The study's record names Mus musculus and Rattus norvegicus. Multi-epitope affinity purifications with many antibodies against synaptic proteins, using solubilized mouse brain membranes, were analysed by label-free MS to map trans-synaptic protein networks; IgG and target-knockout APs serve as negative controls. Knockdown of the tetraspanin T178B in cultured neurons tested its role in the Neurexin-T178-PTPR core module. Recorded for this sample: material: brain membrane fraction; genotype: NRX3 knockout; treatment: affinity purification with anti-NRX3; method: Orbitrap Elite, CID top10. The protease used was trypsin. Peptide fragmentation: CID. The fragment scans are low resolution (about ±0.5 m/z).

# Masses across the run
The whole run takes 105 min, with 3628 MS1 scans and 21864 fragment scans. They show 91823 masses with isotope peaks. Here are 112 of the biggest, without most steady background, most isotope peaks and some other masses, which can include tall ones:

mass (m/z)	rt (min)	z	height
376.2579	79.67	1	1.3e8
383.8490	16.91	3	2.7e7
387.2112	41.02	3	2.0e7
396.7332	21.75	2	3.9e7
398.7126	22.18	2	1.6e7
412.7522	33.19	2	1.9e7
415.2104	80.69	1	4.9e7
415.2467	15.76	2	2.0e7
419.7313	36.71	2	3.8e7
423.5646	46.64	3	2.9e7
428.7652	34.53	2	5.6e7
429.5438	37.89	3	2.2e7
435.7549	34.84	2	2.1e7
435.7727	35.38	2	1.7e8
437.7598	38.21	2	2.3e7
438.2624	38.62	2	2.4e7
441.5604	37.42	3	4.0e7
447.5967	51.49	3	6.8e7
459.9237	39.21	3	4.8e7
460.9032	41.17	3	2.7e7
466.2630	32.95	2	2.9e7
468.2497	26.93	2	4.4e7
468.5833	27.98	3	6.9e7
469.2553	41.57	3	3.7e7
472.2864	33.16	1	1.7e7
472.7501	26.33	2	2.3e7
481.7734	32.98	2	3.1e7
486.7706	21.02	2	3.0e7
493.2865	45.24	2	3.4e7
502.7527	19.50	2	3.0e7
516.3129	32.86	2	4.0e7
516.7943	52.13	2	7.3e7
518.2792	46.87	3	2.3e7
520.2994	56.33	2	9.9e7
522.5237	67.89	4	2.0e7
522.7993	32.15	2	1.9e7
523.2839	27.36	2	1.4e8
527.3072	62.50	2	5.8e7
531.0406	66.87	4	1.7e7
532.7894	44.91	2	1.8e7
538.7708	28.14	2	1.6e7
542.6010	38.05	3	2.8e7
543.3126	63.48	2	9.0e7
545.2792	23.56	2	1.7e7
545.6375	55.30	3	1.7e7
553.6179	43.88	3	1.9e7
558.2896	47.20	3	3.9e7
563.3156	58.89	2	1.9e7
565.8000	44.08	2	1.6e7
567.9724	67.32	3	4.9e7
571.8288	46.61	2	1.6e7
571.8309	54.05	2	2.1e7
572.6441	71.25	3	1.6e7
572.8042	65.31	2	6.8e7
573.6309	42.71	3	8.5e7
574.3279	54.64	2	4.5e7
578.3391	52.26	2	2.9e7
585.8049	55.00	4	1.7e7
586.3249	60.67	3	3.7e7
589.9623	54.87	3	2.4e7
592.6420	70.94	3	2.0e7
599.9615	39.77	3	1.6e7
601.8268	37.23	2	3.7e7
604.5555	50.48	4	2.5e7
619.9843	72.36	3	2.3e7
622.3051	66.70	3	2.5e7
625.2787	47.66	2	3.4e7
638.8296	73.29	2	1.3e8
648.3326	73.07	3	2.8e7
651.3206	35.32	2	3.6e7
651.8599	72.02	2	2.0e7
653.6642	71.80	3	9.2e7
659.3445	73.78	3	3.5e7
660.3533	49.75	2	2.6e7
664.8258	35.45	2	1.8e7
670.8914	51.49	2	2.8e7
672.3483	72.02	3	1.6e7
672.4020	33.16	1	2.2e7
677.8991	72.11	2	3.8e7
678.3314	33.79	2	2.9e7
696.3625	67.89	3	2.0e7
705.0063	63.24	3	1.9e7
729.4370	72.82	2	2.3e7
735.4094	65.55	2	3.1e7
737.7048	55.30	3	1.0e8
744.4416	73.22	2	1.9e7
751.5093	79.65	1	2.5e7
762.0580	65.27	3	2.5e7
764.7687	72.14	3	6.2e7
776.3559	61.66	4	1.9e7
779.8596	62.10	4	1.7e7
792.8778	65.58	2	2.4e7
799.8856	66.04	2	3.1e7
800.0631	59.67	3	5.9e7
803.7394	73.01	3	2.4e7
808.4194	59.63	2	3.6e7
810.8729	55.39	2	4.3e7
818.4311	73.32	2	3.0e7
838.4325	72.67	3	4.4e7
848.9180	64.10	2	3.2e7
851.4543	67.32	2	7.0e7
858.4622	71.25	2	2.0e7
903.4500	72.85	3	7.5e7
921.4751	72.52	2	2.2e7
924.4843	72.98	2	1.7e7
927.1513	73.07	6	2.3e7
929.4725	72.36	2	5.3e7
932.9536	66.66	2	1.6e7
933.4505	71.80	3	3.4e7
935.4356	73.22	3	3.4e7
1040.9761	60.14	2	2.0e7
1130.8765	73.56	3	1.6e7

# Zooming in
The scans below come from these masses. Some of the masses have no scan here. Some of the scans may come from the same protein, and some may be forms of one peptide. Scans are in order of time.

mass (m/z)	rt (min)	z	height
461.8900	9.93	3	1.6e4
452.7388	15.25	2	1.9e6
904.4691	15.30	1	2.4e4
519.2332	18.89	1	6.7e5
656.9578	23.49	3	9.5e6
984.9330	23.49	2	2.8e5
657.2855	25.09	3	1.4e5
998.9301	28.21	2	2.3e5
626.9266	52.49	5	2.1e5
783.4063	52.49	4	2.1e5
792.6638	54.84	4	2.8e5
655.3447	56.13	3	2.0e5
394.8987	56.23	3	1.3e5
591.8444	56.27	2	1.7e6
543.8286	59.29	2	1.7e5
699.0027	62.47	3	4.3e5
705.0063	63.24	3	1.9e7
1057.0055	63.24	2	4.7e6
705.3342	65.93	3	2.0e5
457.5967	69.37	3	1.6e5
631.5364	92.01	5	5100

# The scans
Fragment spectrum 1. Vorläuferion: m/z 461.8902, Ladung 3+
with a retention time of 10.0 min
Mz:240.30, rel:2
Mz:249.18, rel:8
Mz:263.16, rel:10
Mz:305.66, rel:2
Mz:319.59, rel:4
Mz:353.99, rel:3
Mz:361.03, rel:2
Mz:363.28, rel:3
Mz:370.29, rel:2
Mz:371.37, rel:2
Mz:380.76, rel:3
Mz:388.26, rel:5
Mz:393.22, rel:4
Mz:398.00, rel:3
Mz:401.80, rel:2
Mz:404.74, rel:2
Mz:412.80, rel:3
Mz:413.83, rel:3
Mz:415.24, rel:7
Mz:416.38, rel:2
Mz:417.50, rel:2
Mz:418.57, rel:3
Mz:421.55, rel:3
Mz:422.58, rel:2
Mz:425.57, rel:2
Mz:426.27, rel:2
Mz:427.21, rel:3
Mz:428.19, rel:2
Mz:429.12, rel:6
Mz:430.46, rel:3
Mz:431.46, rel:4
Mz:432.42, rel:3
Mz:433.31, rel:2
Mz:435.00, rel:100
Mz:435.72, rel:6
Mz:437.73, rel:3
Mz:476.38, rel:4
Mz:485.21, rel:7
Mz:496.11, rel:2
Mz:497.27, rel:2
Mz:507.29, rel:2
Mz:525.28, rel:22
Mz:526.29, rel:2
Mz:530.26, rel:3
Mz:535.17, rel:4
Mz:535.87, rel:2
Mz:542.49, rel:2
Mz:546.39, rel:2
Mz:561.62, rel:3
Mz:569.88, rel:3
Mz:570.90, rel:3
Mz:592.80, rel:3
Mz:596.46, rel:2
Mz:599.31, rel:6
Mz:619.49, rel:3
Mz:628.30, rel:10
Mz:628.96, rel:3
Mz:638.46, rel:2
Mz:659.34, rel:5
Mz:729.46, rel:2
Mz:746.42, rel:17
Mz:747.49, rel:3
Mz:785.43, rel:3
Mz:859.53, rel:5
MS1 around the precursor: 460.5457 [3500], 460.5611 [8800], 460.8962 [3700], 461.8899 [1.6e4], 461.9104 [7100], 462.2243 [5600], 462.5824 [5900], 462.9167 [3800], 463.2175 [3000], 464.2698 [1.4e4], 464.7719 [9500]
Leading candidate: RSGSHLSEDNGPK (99%)
Protein: Isoform 2 of Disks large-associated protein 4 (Dlgap4, B1AZP2-2, Mus musculus) (or a close relative)
Interpreted peaks: y4 415.24; y5 530.26; y6 659.34; y7 746.42; y8 859.53; b4 388.26; b5 525.28; b5 2+ 263.16; b6 638.46; b7 2+ 363.28; y4 13C 416.38; b5 13C 526.29; y7 13C 747.49

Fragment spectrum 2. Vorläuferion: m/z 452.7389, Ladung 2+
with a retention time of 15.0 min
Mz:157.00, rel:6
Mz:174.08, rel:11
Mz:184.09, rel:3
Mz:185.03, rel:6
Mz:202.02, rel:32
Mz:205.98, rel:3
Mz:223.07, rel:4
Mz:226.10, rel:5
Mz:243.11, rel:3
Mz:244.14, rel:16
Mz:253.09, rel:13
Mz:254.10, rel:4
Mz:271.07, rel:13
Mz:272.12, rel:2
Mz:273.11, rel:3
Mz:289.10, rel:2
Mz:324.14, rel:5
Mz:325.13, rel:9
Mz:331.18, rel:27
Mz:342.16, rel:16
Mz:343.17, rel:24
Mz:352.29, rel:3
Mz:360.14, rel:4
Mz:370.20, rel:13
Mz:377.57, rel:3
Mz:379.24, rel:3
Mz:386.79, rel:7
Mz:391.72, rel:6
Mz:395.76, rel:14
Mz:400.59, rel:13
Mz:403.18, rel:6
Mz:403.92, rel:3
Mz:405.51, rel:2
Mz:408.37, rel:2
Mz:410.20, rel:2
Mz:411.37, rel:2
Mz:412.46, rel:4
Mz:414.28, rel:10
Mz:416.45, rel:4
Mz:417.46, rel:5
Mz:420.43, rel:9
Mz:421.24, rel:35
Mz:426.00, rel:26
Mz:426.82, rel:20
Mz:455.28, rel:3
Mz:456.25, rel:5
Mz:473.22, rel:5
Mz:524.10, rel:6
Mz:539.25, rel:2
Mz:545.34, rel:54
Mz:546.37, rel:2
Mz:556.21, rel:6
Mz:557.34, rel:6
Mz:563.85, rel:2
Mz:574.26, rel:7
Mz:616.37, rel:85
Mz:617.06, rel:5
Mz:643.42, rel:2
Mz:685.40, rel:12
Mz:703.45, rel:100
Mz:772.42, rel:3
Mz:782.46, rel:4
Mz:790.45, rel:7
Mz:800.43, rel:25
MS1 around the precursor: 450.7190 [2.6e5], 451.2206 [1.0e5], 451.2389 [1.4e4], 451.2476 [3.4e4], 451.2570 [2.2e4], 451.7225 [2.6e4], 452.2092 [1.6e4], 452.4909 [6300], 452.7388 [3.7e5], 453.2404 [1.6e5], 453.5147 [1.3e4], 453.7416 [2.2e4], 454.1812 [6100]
Leading candidate: NSSAITSPK (99%)
Protein: Calcium/calmodulin-dependent protein kinase type II subunit beta (Camk2b, P28652, Mus musculus)
Interpreted peaks: y2 244.14; y3 331.18; y5 545.34; y6 616.37; y7 703.45; y8 790.45; y8 2+ 395.76; b2 202.02; b3 289.10; b4 360.14; b5 473.22; b6 574.26; y4-H2O 414.28; y7-H2O 685.40; y8-H2O 772.42; b2-H2O 184.09; b2-NH3 185.03; b3-H2O 271.07; b4-H2O 342.16; b5-H2O 455.28; b5-NH3 456.25; b6-H2O 556.21; b6-NH3 557.34; a2 174.08; b4-NH3 or y7-H2O 2+ 343.17

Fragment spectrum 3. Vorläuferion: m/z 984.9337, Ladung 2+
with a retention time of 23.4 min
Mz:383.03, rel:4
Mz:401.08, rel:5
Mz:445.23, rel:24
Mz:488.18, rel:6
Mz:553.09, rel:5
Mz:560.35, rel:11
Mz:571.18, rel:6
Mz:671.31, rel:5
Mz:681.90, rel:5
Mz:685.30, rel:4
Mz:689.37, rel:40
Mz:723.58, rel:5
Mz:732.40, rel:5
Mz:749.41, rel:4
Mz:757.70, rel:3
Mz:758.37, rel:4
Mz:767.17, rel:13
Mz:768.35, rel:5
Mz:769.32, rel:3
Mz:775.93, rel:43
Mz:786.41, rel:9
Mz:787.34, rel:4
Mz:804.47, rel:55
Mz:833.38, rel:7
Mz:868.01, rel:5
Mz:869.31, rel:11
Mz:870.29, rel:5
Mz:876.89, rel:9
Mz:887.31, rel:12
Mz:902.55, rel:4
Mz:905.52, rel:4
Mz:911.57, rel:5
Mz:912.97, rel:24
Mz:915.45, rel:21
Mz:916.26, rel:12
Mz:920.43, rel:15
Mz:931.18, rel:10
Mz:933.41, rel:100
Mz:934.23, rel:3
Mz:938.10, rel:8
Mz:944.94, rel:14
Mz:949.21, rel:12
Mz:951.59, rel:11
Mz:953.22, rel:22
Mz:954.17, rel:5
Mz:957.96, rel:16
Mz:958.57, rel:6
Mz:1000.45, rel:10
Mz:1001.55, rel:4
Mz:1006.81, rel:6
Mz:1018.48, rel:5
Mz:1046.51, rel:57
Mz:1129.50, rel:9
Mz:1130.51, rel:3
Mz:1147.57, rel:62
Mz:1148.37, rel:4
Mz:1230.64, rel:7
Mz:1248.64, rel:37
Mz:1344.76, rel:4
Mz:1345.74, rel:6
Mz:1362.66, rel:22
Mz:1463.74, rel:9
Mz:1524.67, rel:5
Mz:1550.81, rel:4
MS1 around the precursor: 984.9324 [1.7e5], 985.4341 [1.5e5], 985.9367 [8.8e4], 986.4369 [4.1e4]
Leading candidate: ESSDSTNTTIEDEDAKAR (99%)
Protein: Calcium/calmodulin-dependent protein kinase type II subunit beta (Camk2b, P28652, Mus musculus)
Interpreted peaks: y4 445.23; y5 560.35; y6 689.37; y7 804.47; y8 933.41; y9 1046.51; y10 1147.57; y11 1248.64; y12 1362.66; y12 2+ 681.90; y13 1463.74; y13 2+ 732.40; y14 1550.81; y14 2+ 775.93; y15 2+ 833.38; y16 2+ 876.89; y17 2+ 920.43; b14 1524.67; y6-H2O 671.31; y7-H2O 786.41; y8-H2O 915.45; y10-H2O 1129.50; y11-H2O 1230.64; y12-H2O 1344.76; b4-H2O 401.08; b5-H2O 488.18; b10-H2O 1018.48; y8-H2O 13C 916.26; y8 13C 934.23; y10 13C 1148.37

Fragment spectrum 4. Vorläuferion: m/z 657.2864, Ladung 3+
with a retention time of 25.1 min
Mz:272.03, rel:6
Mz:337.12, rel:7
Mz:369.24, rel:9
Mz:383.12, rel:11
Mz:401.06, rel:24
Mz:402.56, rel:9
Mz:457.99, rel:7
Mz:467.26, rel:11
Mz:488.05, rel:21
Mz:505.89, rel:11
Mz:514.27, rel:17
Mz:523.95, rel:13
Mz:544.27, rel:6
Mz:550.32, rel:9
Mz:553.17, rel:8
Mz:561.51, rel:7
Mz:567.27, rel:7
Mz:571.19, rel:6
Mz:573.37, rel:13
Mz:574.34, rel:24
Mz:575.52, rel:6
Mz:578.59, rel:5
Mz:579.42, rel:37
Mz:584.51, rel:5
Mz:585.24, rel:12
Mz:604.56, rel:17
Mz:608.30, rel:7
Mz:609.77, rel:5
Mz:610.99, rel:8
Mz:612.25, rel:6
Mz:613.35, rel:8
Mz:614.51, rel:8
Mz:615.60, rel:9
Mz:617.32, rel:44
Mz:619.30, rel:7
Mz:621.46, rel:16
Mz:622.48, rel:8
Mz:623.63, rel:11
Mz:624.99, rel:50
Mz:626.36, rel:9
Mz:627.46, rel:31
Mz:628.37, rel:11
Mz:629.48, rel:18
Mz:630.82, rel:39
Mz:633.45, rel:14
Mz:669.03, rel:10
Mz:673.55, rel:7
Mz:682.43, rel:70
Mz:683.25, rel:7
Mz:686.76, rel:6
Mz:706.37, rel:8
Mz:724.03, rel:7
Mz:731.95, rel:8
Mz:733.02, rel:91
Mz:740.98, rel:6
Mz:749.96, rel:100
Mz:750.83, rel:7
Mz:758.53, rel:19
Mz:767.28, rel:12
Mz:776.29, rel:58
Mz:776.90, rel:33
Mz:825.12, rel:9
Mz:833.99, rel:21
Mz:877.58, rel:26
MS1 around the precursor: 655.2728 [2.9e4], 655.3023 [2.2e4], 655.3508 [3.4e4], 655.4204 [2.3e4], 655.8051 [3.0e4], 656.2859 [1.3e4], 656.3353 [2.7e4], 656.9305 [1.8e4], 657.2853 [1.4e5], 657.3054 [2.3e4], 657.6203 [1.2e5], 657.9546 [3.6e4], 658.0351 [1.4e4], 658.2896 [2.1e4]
Leading candidate: ESSDSTN(+0.98)TTIEDEDAKAR (95%)
Protein: Calcium/calmodulin-dependent protein kinase type II subunit beta (Camk2b, P28652, Mus musculus)
Interpreted peaks: y8 2+ 467.26; y9 2+ 523.95; y10 2+ 574.34; y11 2+ 624.99; y12 2+ 682.43; y13 2+ 733.02; y14 2+ 776.29; y15 2+ 833.99; y16 2+ 877.58; y17 3+ 614.51; b4-H2O 401.06

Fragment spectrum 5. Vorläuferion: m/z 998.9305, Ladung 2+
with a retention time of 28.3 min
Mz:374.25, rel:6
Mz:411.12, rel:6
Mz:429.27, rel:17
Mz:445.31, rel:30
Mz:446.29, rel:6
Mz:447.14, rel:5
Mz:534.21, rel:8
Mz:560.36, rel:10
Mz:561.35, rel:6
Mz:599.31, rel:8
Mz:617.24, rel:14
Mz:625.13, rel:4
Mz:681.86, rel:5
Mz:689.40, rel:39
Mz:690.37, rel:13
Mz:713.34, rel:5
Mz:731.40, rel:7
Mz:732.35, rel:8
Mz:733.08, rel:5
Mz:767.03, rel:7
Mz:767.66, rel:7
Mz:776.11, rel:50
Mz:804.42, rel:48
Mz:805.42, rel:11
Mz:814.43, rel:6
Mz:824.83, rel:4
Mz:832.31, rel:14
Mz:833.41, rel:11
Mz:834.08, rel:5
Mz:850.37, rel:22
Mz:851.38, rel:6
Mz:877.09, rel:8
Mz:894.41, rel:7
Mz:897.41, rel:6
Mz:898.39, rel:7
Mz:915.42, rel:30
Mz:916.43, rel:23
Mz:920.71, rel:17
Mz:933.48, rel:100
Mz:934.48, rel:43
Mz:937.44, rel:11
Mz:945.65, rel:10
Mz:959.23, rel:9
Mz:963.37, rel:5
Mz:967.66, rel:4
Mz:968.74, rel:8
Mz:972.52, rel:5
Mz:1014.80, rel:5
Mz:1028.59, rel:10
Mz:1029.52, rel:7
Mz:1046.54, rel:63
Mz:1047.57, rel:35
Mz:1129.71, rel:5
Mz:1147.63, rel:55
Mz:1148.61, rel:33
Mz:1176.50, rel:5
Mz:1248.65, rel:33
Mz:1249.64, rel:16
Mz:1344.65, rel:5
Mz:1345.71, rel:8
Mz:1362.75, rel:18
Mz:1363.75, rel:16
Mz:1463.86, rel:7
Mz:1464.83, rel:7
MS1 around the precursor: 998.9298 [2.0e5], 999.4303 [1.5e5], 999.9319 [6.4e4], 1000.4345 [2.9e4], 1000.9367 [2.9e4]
Compared with scan 3, the neutral mass is about 27.99 Da heavier. Shared peaks include that scan's y10, y11, y12, y12 2+, y13, y14 2+, y16 2+ and y17 2+.
Leading candidate: (+27.99)-ESSDSTNTTIEDEDAKAR (60%) or ES(+27.99)SDSTNTTIEDEDAKAR (20%) or ESS(+27.99)DSTNTTIEDEDAKAR (5%)
Protein: Calcium/calmodulin-dependent protein kinase type II subunit beta (Camk2b, P28652, Mus musculus)
Interpreted peaks (top candidate): y3 374.25; y4 445.31; y5 560.36; y6 689.40; y7 804.42; y8 933.48; y9 1046.54; y10 1147.63; y11 1248.65; y12 1362.75; y12 2+ 681.86; y13 1463.86; y14 2+ 776.11; y16 2+ 877.09; y17 2+ 920.71; b4 447.14; b5 534.21; b8 850.37; y8-H2O 915.42; y9-H2O 1028.59; y10-H2O 1129.71; y12-H2O 1344.65; y12-NH3 1345.71; b4-H2O 429.27; b6-H2O 617.24; b7-H2O 731.40; b8-H2O 832.31; b11-NH3 1176.50; b7-NH3 or y13 2+ 732.35; y4 13C 446.29; y6 13C 690.37; y7 13C 805.42; b8 13C 851.38; y8 13C 934.48; y9 13C 1047.57; y10 13C 1148.61; y11 13C 1249.64; y12 13C 1363.75; y13 13C 1464.83

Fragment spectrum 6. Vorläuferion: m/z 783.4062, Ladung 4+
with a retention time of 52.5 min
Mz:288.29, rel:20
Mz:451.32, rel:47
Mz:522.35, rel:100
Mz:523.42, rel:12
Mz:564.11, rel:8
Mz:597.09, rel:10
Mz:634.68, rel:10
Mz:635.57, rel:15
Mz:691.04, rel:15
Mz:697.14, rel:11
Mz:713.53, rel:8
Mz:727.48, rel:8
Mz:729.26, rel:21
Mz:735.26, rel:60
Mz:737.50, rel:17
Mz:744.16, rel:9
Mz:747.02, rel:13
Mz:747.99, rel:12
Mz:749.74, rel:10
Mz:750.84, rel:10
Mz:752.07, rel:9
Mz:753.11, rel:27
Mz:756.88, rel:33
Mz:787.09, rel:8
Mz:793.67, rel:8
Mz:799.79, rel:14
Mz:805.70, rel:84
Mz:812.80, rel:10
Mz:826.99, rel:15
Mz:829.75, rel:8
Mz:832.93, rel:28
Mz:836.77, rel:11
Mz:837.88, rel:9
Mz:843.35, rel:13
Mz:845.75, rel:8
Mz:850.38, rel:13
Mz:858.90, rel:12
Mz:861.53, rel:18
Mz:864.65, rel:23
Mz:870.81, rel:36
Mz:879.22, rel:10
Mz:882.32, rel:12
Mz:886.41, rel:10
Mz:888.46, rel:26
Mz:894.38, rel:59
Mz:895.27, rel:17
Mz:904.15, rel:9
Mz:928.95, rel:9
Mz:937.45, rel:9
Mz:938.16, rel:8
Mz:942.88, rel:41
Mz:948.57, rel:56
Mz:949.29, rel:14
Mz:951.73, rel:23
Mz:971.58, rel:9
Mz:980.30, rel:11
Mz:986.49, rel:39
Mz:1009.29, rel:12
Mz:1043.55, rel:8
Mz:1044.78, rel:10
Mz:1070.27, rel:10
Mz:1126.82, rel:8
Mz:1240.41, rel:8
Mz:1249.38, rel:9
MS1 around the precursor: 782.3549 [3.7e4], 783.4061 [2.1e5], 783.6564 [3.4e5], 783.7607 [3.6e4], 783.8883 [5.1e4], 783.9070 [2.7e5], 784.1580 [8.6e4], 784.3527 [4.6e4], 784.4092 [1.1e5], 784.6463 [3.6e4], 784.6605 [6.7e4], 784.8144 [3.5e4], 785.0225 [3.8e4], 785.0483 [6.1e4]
Leading candidate: NSKPIHTTILNPHVHVIGEDAAC(+47.98)IAYIR (85%)
Protein: Calcium/calmodulin-dependent protein kinase type II subunit beta (Camk2b, P28652, Mus musculus) (or a close relative)
Interpreted peaks: y2 288.29; y3 451.32; y4 522.35; y5 635.57; y9 1043.55; y19 2+ 1070.27; y20 2+ 1126.82; b13 2+ 727.48; b15 2+ 845.75; b17 2+ 951.73; b18 2+ 980.30; b19 2+ 1044.78; b20 3+ 735.26; b24 3+ 870.81; b25 3+ 894.38; b26 3+ 948.57; b27 3+ 986.49; b8-H2O 861.53; y23 3+ or b24-H2O 3+ 864.65; y4 13C 523.42

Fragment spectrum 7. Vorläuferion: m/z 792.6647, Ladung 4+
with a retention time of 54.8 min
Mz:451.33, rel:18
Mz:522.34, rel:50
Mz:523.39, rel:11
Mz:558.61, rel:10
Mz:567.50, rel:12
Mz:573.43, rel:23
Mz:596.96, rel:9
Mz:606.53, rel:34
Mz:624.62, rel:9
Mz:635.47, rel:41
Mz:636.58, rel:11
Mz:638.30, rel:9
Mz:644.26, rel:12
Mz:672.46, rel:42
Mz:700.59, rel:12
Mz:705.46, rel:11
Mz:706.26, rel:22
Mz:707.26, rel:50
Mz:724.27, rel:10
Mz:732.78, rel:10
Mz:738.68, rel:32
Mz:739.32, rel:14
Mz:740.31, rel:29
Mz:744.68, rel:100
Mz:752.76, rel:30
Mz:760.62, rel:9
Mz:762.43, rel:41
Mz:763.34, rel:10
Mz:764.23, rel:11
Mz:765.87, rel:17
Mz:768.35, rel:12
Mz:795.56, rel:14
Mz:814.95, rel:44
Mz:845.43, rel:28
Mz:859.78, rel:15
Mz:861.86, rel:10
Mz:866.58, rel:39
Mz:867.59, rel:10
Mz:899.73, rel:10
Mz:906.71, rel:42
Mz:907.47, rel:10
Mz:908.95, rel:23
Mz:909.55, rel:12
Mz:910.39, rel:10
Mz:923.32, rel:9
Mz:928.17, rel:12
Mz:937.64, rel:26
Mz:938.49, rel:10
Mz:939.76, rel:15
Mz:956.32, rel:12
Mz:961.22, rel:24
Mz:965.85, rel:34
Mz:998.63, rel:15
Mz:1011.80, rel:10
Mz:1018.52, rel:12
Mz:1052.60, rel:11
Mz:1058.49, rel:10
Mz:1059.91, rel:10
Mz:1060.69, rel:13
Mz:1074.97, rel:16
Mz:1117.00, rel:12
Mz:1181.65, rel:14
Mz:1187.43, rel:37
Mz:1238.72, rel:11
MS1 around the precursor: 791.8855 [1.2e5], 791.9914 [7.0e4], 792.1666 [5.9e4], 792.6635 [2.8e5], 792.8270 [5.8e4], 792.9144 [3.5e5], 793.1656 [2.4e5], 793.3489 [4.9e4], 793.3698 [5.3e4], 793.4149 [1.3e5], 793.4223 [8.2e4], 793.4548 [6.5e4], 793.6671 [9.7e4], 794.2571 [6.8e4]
Leading candidate: (+27.99)-NSKPIHTTILNPHVHVIGEDAAC(+57.02)IAYIR (40%) or NS(+27.99)KPIHTTILNPHVHVIGEDAAC(+57.02)IAYIR (20%) or NSKPIHTT(+27.99)ILNPHVHVIGEDAAC(+57.02)IAYIR (10%) or NSKPIHT(+27.99)TILNPHVHVIGEDAAC(+57.02)IAYIR (10%)
Protein: Calcium/calmodulin-dependent protein kinase type II subunit beta (Camk2b, P28652, Mus musculus) (or a close relative), if the peptide is right
Interpreted peaks (top candidate): y3 451.33; y4 522.34; y5 635.47; y6 795.56; y7 866.58; y8 937.64; y9 1052.60; y10 1181.65; y11 1238.72; y19 2+ 1074.97; b6 705.46; b10 2+ 567.50; b11 2+ 624.62; b15 2+ 859.78; b16 3+ 606.53; b17 2+ 965.85; b20 3+ 744.68; b22 2+ 1187.43; b25 3+ 906.71; y17 2+ or b26 3+ 961.22; y4 13C 523.39; y5 13C 636.58; y7 13C 867.59; y8 13C 938.49

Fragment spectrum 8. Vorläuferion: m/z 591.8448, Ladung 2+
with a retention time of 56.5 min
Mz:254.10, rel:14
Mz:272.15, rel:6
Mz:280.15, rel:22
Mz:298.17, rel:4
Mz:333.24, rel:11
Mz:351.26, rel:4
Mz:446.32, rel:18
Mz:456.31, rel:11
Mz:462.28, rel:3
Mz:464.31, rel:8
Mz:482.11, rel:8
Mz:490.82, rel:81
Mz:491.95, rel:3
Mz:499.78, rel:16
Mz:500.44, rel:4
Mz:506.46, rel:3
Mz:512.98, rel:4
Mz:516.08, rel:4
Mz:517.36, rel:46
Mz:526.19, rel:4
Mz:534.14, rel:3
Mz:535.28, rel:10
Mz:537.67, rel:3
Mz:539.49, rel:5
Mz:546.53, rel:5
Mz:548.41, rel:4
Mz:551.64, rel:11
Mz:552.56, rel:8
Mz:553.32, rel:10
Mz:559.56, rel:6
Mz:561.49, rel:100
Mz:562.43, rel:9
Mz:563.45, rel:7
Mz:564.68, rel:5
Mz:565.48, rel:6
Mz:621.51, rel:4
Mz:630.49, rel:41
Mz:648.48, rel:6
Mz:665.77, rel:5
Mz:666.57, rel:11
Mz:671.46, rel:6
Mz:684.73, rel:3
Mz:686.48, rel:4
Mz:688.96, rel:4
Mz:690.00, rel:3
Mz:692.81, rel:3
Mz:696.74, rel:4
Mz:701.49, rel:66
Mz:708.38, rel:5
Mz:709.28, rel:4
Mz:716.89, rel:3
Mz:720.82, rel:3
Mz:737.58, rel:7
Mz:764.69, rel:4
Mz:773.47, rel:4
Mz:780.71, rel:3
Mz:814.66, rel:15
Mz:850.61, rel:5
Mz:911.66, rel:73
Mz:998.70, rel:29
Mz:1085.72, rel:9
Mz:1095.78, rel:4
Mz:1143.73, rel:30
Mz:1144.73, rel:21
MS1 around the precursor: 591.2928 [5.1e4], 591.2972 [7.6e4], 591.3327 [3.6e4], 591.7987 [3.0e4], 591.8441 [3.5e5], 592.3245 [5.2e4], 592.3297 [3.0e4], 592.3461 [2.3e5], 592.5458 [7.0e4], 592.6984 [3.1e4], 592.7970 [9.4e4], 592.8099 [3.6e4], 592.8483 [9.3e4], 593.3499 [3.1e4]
Leading candidate: LPGTLALAPSSR (99%)
Protein: Uncharacterized protein (Q3U4V6, Mus musculus)
Interpreted peaks: y4 446.32; y5 517.36; y6 630.49; y7 701.49; y8 814.66; b6 553.32; b7 666.57; b8 737.58; b5-H2O 464.31; b7-H2O 648.48; b6-H2O or y11 2+ 535.28

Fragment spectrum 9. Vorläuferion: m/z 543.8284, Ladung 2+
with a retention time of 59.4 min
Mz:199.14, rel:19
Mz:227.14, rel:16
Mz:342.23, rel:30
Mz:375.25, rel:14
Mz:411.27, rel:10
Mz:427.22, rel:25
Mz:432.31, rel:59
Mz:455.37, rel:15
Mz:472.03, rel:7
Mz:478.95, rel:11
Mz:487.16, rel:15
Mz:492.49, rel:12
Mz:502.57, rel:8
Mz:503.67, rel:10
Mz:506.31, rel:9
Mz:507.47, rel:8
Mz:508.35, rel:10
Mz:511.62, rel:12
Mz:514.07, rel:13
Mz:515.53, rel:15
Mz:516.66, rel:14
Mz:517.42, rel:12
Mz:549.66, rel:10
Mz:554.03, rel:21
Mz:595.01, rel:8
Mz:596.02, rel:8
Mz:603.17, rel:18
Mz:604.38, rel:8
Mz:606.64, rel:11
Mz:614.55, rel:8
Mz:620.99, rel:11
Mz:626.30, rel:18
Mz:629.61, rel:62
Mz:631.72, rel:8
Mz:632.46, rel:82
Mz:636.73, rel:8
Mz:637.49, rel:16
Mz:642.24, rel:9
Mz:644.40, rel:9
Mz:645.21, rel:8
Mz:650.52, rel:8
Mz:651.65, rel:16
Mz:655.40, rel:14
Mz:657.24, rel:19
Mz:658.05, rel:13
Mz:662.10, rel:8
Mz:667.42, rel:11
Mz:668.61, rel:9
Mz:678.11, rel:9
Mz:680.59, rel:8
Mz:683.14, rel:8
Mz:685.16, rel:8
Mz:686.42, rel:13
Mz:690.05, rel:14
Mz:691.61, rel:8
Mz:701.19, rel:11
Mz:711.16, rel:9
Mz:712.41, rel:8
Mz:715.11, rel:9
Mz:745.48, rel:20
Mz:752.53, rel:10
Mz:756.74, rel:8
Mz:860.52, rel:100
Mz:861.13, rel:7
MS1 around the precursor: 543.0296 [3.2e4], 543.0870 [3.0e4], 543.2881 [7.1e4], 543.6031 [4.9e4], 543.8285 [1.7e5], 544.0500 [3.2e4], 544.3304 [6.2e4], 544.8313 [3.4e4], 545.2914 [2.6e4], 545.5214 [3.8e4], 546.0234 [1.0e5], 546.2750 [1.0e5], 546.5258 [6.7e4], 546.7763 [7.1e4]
Leading candidate: LIDISIGSLR (99%)
Protein: Kinase suppressor of Ras 1 (Ksr1, Q61097, Mus musculus)
Interpreted peaks: y3 375.25; y4 432.31; y6 632.46; y7 745.48; y8 860.52; b2 227.14; b3 342.23; b4 455.37; b6 655.40; a2 199.14

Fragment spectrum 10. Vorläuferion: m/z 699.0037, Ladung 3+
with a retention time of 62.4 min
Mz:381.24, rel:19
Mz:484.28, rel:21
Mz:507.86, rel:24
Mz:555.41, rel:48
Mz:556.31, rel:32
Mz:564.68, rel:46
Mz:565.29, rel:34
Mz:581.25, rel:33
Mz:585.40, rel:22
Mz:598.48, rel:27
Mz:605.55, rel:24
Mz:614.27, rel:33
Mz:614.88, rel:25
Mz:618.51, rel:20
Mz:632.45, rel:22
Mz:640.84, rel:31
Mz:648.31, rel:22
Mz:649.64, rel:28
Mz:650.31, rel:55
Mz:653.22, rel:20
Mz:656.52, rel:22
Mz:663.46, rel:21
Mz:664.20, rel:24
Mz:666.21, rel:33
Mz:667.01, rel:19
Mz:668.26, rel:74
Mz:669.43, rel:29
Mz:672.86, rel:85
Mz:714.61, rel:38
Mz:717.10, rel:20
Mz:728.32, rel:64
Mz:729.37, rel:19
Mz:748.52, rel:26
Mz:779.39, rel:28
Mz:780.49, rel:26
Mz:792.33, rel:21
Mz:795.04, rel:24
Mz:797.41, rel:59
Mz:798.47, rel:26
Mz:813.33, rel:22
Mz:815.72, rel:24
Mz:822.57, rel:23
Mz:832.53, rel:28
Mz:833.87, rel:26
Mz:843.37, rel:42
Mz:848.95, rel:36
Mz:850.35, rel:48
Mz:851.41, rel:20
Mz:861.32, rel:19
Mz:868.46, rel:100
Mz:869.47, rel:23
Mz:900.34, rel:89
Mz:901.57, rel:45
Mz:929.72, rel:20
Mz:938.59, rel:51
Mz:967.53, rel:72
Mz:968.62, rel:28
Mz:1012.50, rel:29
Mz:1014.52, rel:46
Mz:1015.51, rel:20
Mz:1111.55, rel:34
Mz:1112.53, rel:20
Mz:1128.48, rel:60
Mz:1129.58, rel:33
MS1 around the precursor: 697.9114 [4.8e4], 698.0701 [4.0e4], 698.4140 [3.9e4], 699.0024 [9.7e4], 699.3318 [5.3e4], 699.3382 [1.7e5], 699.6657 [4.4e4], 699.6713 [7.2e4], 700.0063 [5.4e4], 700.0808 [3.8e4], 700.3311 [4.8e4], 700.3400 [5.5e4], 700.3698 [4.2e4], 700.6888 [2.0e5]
Leading candidate: T(-18.01)TEQLIEAVNNGDFEAYAK (30%) or TT(-18.01)EQLIEAVNNGDFEAYAK (30%) or TTE(-18.01)QLIEAVNNGDFEAYAK (20%)
Protein: Calcium/calmodulin-dependent protein kinase type II subunit beta (Camk2b, P28652, Mus musculus)
Interpreted peaks (top candidate): y3 381.24; y5 581.25; y6 728.32; y7 843.37; y8 900.34; y9 1014.52; y9 2+ 507.86; y10 1128.48; y10 2+ 564.68; y11 2+ 614.27; y13 2+ 714.61; b5 555.41; b6 668.26; b7 797.41; b8 868.46; b9 967.53; b9 2+ 484.28; b11 2+ 598.48; b15 2+ 822.57; b7-H2O 779.39; b15-H2O 2+ 813.33; b16-H2O 2+ 848.95; b6 13C 669.43; y6 13C 729.37; b7 13C 798.47; b8 13C 869.47; b9 13C 968.62; y9 13C 1015.51; y10 13C 1129.58

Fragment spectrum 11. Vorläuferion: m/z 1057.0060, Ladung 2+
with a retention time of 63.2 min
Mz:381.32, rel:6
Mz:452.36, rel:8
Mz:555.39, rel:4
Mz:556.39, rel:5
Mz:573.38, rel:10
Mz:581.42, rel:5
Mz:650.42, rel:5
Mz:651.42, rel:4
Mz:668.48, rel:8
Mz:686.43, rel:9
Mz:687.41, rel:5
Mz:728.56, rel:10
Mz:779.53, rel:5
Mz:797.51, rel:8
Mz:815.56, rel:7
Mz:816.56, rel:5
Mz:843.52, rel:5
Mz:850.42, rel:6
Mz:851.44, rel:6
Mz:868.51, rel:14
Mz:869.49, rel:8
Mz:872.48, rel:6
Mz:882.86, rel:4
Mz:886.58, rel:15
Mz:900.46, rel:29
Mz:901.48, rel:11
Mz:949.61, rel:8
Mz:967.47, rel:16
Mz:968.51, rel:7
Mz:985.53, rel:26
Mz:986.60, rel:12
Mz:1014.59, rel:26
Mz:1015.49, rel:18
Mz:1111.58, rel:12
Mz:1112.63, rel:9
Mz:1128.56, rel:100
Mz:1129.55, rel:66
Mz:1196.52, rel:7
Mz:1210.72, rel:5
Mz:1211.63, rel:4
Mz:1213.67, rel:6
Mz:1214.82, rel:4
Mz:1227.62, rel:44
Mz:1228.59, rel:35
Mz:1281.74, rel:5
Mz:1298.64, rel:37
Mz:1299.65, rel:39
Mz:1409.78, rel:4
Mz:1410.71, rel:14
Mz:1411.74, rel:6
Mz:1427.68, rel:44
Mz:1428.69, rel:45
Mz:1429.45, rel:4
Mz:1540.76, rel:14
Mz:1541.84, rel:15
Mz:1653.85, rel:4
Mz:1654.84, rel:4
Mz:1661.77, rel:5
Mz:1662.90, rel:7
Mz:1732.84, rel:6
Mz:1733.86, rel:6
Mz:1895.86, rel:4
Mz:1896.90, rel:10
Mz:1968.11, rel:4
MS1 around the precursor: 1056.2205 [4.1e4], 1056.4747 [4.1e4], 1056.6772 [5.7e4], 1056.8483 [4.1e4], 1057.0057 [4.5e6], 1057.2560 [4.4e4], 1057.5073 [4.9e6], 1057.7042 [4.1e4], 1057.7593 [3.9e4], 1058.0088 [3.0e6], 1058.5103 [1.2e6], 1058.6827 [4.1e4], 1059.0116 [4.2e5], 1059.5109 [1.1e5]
Leading candidate: TTEQLIEAVNNGDFEAYAK (99%)
Protein: Calcium/calmodulin-dependent protein kinase type II subunit beta (Camk2b, P28652, Mus musculus)
Interpreted peaks: y3 381.32; y4 452.36; y5 581.42; y6 728.56; y7 843.52; y8 900.46; y9 1014.59; y10 1128.56; y11 1227.62; y12 1298.64; y13 1427.68; y14 1540.76; y15 1653.85; b5 573.38; b6 686.43; b7 815.56; b8 886.58; b9 985.53; b11 1213.67; b15 1661.77; b16 1732.84; b17 1895.86; y10-NH3 1111.58; y11-NH3 1210.72; y12-NH3 1281.74; y13-H2O 1409.78; y13-NH3 1410.71; b5-H2O 555.39; b5-NH3 556.39; b6-H2O 668.48; b7-H2O 797.51; b8-H2O 868.51; b9-H2O 967.47; b11-NH3 1196.52; b6 13C 687.41; y8 13C 901.48; b9 13C 986.60; y9 13C 1015.49; y10-NH3 13C 1112.63; y10 13C 1129.55; y11-NH3 13C 1211.63; b11 13C 1214.82; y11 13C 1228.59; y13-NH3 13C 1411.74; y13 13C 1428.69; y14 13C 1541.84; y15 13C 1654.84; b16 13C 1733.86

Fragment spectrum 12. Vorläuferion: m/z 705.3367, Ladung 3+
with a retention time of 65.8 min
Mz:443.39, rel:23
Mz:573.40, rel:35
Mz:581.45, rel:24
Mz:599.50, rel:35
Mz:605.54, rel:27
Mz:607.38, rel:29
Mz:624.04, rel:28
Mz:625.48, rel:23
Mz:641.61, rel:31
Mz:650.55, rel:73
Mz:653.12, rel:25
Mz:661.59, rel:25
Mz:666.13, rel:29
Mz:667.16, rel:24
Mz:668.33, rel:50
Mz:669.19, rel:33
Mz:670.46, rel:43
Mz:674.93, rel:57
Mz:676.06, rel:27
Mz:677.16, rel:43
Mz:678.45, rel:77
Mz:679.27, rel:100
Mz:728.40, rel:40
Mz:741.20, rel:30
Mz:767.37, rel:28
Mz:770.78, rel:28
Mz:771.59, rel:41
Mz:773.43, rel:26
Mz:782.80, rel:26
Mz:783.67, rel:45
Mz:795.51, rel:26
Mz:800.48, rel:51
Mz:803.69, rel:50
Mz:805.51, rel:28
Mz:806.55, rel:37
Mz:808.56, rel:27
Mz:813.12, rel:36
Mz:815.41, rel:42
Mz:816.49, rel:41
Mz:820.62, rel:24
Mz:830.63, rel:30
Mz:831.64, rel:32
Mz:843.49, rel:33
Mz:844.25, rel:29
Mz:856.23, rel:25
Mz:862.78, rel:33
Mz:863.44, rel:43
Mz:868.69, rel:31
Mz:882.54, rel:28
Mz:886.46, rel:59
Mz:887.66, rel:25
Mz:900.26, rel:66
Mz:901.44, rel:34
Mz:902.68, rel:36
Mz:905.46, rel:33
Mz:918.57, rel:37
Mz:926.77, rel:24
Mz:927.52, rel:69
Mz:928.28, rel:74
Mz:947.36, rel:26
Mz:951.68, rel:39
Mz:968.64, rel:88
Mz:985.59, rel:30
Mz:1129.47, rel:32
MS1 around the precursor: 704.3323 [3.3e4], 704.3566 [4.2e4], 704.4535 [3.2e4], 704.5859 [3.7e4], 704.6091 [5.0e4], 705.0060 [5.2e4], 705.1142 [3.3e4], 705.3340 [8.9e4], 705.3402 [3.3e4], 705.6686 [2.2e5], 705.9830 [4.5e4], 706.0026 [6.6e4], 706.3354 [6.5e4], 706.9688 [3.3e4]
Relative to scan 11, this peptide measures about 0.99 Da heavier. The peaks in common include that scan's b5, b7, b8, b9, y5, y6, y7 and y8.
Leading candidate: TTEQLIEAVNN(+0.98)GDFEAYAK (75%) or TTEQLIEAVN(+0.98)NGDFEAYAK (15%)
Protein: Calcium/calmodulin-dependent protein kinase type II subunit beta (Camk2b, P28652, Mus musculus)
Interpreted peaks (top candidate): y5 581.45; y6 728.40; y7 843.49; y8 900.26; y10 1129.47; y12 2+ 650.55; y14 2+ 771.59; b5 573.40; b7 815.41; b8 886.46; b9 985.59; b14 2+ 767.37; y8 13C 901.44

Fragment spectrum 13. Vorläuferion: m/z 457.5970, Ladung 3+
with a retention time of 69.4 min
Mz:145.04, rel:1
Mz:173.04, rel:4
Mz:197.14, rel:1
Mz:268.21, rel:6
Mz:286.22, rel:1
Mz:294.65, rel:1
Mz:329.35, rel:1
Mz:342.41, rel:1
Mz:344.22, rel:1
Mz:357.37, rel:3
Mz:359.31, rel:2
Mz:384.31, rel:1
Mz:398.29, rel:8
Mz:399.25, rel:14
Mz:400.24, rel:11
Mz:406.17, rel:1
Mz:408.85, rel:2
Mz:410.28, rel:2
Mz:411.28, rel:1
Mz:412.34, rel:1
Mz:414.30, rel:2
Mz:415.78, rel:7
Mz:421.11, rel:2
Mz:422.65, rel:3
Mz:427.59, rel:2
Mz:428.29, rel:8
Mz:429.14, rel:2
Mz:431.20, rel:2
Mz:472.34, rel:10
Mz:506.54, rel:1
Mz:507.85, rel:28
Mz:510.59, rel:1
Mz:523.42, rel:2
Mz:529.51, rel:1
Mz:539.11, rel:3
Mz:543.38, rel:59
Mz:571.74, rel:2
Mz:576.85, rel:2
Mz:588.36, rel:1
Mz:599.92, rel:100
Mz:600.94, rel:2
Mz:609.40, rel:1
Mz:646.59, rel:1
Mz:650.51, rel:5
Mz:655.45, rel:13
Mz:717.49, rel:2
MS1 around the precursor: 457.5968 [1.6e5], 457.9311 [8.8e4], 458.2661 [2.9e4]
Leading candidate: ATLAALIEHLYR (99%)
Protein: Arf-GAP with Rho-GAP domain, ANK repeat and PH domain-containing protein 2 (Arap2, Q8BZ05, Mus musculus)
Interpreted peaks: y5 717.49; y6 2+ 415.78; y7 2+ 472.34; y8 2+ 507.85; y9 2+ 543.38; y10 2+ 599.92; y11 2+ 650.51; b2 173.04; b4 357.37; b5 428.29; b3-H2O 268.21; b5-H2O 410.28; b6-H2O 523.42; b5 13C 429.14

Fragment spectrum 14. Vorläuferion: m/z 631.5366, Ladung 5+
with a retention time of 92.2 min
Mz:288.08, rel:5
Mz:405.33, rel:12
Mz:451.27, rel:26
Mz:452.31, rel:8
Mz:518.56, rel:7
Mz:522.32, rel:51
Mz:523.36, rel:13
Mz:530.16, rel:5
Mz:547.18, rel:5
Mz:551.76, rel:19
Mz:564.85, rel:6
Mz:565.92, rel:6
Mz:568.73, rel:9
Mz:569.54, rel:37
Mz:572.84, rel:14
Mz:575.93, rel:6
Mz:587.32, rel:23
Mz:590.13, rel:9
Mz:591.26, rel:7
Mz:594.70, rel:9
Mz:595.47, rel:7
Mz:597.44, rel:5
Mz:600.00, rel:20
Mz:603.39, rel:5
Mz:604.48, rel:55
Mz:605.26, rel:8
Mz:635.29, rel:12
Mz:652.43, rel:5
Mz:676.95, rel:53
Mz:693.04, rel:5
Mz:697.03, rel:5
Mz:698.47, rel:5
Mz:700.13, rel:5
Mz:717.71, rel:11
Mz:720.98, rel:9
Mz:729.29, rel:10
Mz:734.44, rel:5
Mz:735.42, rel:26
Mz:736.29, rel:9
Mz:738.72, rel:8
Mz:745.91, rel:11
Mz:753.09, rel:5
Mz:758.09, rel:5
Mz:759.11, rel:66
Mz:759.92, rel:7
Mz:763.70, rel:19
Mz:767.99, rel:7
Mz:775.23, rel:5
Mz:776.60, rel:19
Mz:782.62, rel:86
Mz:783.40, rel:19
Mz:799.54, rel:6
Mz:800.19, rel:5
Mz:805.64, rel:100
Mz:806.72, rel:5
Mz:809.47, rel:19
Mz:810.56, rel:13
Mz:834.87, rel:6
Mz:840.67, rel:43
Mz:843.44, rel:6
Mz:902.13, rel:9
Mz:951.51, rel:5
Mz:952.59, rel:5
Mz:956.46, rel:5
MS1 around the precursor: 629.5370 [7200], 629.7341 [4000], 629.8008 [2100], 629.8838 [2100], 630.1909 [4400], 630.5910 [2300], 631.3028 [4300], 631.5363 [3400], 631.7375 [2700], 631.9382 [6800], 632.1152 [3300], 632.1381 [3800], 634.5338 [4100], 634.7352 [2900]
Leading candidate: none found

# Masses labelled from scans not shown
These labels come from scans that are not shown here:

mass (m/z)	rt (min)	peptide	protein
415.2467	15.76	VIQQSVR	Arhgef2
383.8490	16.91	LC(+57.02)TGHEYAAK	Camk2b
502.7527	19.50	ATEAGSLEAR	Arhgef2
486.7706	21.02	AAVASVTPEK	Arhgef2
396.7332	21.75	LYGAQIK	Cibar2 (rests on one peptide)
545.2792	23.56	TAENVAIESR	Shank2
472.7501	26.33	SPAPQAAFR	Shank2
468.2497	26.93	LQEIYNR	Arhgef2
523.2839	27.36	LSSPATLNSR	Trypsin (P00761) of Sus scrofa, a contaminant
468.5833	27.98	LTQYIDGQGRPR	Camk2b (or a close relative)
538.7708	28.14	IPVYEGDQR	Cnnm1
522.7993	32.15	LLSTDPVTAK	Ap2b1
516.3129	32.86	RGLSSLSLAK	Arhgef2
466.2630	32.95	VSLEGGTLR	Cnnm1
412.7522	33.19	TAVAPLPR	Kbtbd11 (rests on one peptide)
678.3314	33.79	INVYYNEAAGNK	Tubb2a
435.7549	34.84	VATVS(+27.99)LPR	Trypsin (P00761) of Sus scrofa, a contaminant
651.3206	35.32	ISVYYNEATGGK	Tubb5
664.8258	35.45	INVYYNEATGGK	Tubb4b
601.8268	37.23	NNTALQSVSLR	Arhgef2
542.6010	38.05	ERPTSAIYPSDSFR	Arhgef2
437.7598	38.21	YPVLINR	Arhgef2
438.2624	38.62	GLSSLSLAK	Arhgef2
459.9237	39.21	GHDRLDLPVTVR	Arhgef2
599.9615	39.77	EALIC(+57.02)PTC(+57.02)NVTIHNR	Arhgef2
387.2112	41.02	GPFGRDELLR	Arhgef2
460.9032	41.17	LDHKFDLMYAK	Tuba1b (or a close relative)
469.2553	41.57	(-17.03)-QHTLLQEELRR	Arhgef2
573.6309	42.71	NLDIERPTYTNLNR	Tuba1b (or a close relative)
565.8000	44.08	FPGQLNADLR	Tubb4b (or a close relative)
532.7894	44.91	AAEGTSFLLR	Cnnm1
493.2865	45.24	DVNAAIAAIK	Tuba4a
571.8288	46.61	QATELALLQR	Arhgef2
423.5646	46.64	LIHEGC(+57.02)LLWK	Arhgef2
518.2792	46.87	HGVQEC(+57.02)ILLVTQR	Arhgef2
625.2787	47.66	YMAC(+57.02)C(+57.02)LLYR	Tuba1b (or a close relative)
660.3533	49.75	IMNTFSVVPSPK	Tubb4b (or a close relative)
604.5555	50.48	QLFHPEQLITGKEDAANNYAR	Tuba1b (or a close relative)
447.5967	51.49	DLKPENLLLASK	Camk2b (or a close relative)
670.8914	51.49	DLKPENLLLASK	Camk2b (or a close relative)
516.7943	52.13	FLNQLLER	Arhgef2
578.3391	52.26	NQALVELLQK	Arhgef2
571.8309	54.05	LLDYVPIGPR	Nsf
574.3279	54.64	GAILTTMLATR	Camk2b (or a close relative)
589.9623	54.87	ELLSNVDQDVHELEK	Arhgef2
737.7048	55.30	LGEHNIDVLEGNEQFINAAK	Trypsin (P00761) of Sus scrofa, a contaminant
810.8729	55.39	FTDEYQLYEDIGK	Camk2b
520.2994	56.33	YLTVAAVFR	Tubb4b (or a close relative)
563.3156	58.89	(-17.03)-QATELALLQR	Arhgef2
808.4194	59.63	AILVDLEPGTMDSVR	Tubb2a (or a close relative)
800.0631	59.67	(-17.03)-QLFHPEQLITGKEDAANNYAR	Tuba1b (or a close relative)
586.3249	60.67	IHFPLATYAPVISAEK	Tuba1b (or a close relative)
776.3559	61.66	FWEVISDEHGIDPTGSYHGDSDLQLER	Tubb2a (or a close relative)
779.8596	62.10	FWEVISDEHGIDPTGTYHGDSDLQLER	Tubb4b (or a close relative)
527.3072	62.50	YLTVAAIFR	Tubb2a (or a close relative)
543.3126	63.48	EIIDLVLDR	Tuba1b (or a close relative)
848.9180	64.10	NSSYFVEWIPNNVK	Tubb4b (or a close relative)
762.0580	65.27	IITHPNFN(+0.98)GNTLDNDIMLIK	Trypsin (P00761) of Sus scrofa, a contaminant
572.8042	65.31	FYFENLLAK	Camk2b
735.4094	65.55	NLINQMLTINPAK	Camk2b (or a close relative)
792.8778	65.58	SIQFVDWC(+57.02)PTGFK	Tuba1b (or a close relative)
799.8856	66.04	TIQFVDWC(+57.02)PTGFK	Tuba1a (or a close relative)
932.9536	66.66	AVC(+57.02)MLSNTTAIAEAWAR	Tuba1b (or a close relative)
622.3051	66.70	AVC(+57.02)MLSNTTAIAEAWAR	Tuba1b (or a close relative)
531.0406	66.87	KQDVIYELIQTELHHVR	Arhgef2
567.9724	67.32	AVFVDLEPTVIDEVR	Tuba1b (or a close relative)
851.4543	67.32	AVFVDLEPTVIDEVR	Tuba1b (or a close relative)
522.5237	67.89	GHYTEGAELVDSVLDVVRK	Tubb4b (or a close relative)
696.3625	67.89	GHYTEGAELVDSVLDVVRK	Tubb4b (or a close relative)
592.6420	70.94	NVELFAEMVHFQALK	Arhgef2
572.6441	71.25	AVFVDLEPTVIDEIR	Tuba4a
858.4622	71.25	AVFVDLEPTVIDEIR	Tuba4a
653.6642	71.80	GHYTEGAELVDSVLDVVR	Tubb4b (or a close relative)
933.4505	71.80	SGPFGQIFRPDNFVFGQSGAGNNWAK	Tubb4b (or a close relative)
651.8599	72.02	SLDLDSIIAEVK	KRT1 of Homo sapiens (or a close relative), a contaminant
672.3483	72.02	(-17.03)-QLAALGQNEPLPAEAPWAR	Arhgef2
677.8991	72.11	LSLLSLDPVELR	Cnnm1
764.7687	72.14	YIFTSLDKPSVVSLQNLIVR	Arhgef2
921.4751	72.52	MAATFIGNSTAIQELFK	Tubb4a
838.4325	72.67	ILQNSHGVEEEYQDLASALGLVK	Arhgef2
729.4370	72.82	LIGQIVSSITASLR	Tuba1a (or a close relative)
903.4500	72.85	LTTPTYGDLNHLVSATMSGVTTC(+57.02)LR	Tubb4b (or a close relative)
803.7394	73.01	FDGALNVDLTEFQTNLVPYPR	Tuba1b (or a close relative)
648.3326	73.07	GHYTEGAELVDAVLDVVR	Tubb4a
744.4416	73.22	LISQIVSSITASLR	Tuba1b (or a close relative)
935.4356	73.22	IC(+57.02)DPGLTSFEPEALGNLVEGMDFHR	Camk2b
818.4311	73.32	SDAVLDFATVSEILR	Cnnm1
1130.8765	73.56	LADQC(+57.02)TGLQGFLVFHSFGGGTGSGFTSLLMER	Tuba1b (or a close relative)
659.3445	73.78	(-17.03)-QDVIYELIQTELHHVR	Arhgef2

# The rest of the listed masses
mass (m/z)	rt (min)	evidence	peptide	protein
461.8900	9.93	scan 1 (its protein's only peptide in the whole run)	RSGSHLSEDNGPK	Dlgap4 (or a close relative) (rests on one peptide)
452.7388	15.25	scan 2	NSSAITSPK	Camk2b
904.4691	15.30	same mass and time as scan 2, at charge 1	NSSAITSPK	Camk2b
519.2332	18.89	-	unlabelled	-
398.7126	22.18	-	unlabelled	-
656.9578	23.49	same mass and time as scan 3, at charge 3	ESSDSTNTTIEDEDAKAR	Camk2b
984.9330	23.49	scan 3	ESSDSTNTTIEDEDAKAR	Camk2b
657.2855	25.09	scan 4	ESSDSTN(+0.98)TTIEDEDAKAR	Camk2b
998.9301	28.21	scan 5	(+27.99)-ESSDSTNTTIEDEDAKAR (site uncertain)	Camk2b
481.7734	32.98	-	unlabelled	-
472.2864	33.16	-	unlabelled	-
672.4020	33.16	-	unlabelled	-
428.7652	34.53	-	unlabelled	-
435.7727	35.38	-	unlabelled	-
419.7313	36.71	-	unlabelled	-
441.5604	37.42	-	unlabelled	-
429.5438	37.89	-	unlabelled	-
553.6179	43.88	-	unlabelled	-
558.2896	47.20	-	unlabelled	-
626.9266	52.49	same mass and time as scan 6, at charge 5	NSKPIHTTILNPHVHVIGEDAAC(+47.98)IAYIR	Camk2b (or a close relative)
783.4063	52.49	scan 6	NSKPIHTTILNPHVHVIGEDAAC(+47.98)IAYIR	Camk2b (or a close relative)
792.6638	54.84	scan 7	(+27.99)-NSKPIHTTILNPHVHVIGEDAAC(+57.02)IAYIR (only a guess)	Camk2b (or a close relative), if the peptide is right
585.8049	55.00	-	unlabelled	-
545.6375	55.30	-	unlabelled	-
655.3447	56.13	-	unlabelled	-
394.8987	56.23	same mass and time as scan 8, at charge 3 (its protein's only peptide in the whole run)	LPGTLALAPSSR	Uncharacterized protein (Q3U4V6) (rests on one peptide)
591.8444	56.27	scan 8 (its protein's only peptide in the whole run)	LPGTLALAPSSR	Uncharacterized protein (Q3U4V6) (rests on one peptide)
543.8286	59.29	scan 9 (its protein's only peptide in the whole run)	LIDISIGSLR	Ksr1 (rests on one peptide)
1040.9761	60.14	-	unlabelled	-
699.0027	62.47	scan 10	T(-18.01)TEQLIEAVNNGDFEAYAK (site uncertain)	Camk2b
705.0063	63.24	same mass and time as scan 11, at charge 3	TTEQLIEAVNNGDFEAYAK	Camk2b
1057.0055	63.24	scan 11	TTEQLIEAVNNGDFEAYAK	Camk2b
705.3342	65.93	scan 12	TTEQLIEAVNN(+0.98)GDFEAYAK (site uncertain)	Camk2b
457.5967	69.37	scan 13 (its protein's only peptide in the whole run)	ATLAALIEHLYR	Arap2 (rests on one peptide)
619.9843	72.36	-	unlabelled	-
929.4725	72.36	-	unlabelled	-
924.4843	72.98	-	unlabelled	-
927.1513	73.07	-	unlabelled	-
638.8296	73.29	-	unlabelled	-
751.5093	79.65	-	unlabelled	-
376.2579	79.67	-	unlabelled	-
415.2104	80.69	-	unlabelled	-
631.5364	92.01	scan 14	unlabelled	-

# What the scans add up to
- Scans 2, 3, 4, 5, 6, 10, 11 and 12: 4 peptides of Calcium/calmodulin-dependent protein kinase type II subunit beta (Camk2b, P28652, Mus musculus). These scans cover residues 361-369, 393-410, 417-435 and 470-497 of its 542 residues. 1 of the peptides could also come from a close relative. Scan 7 may belong here too.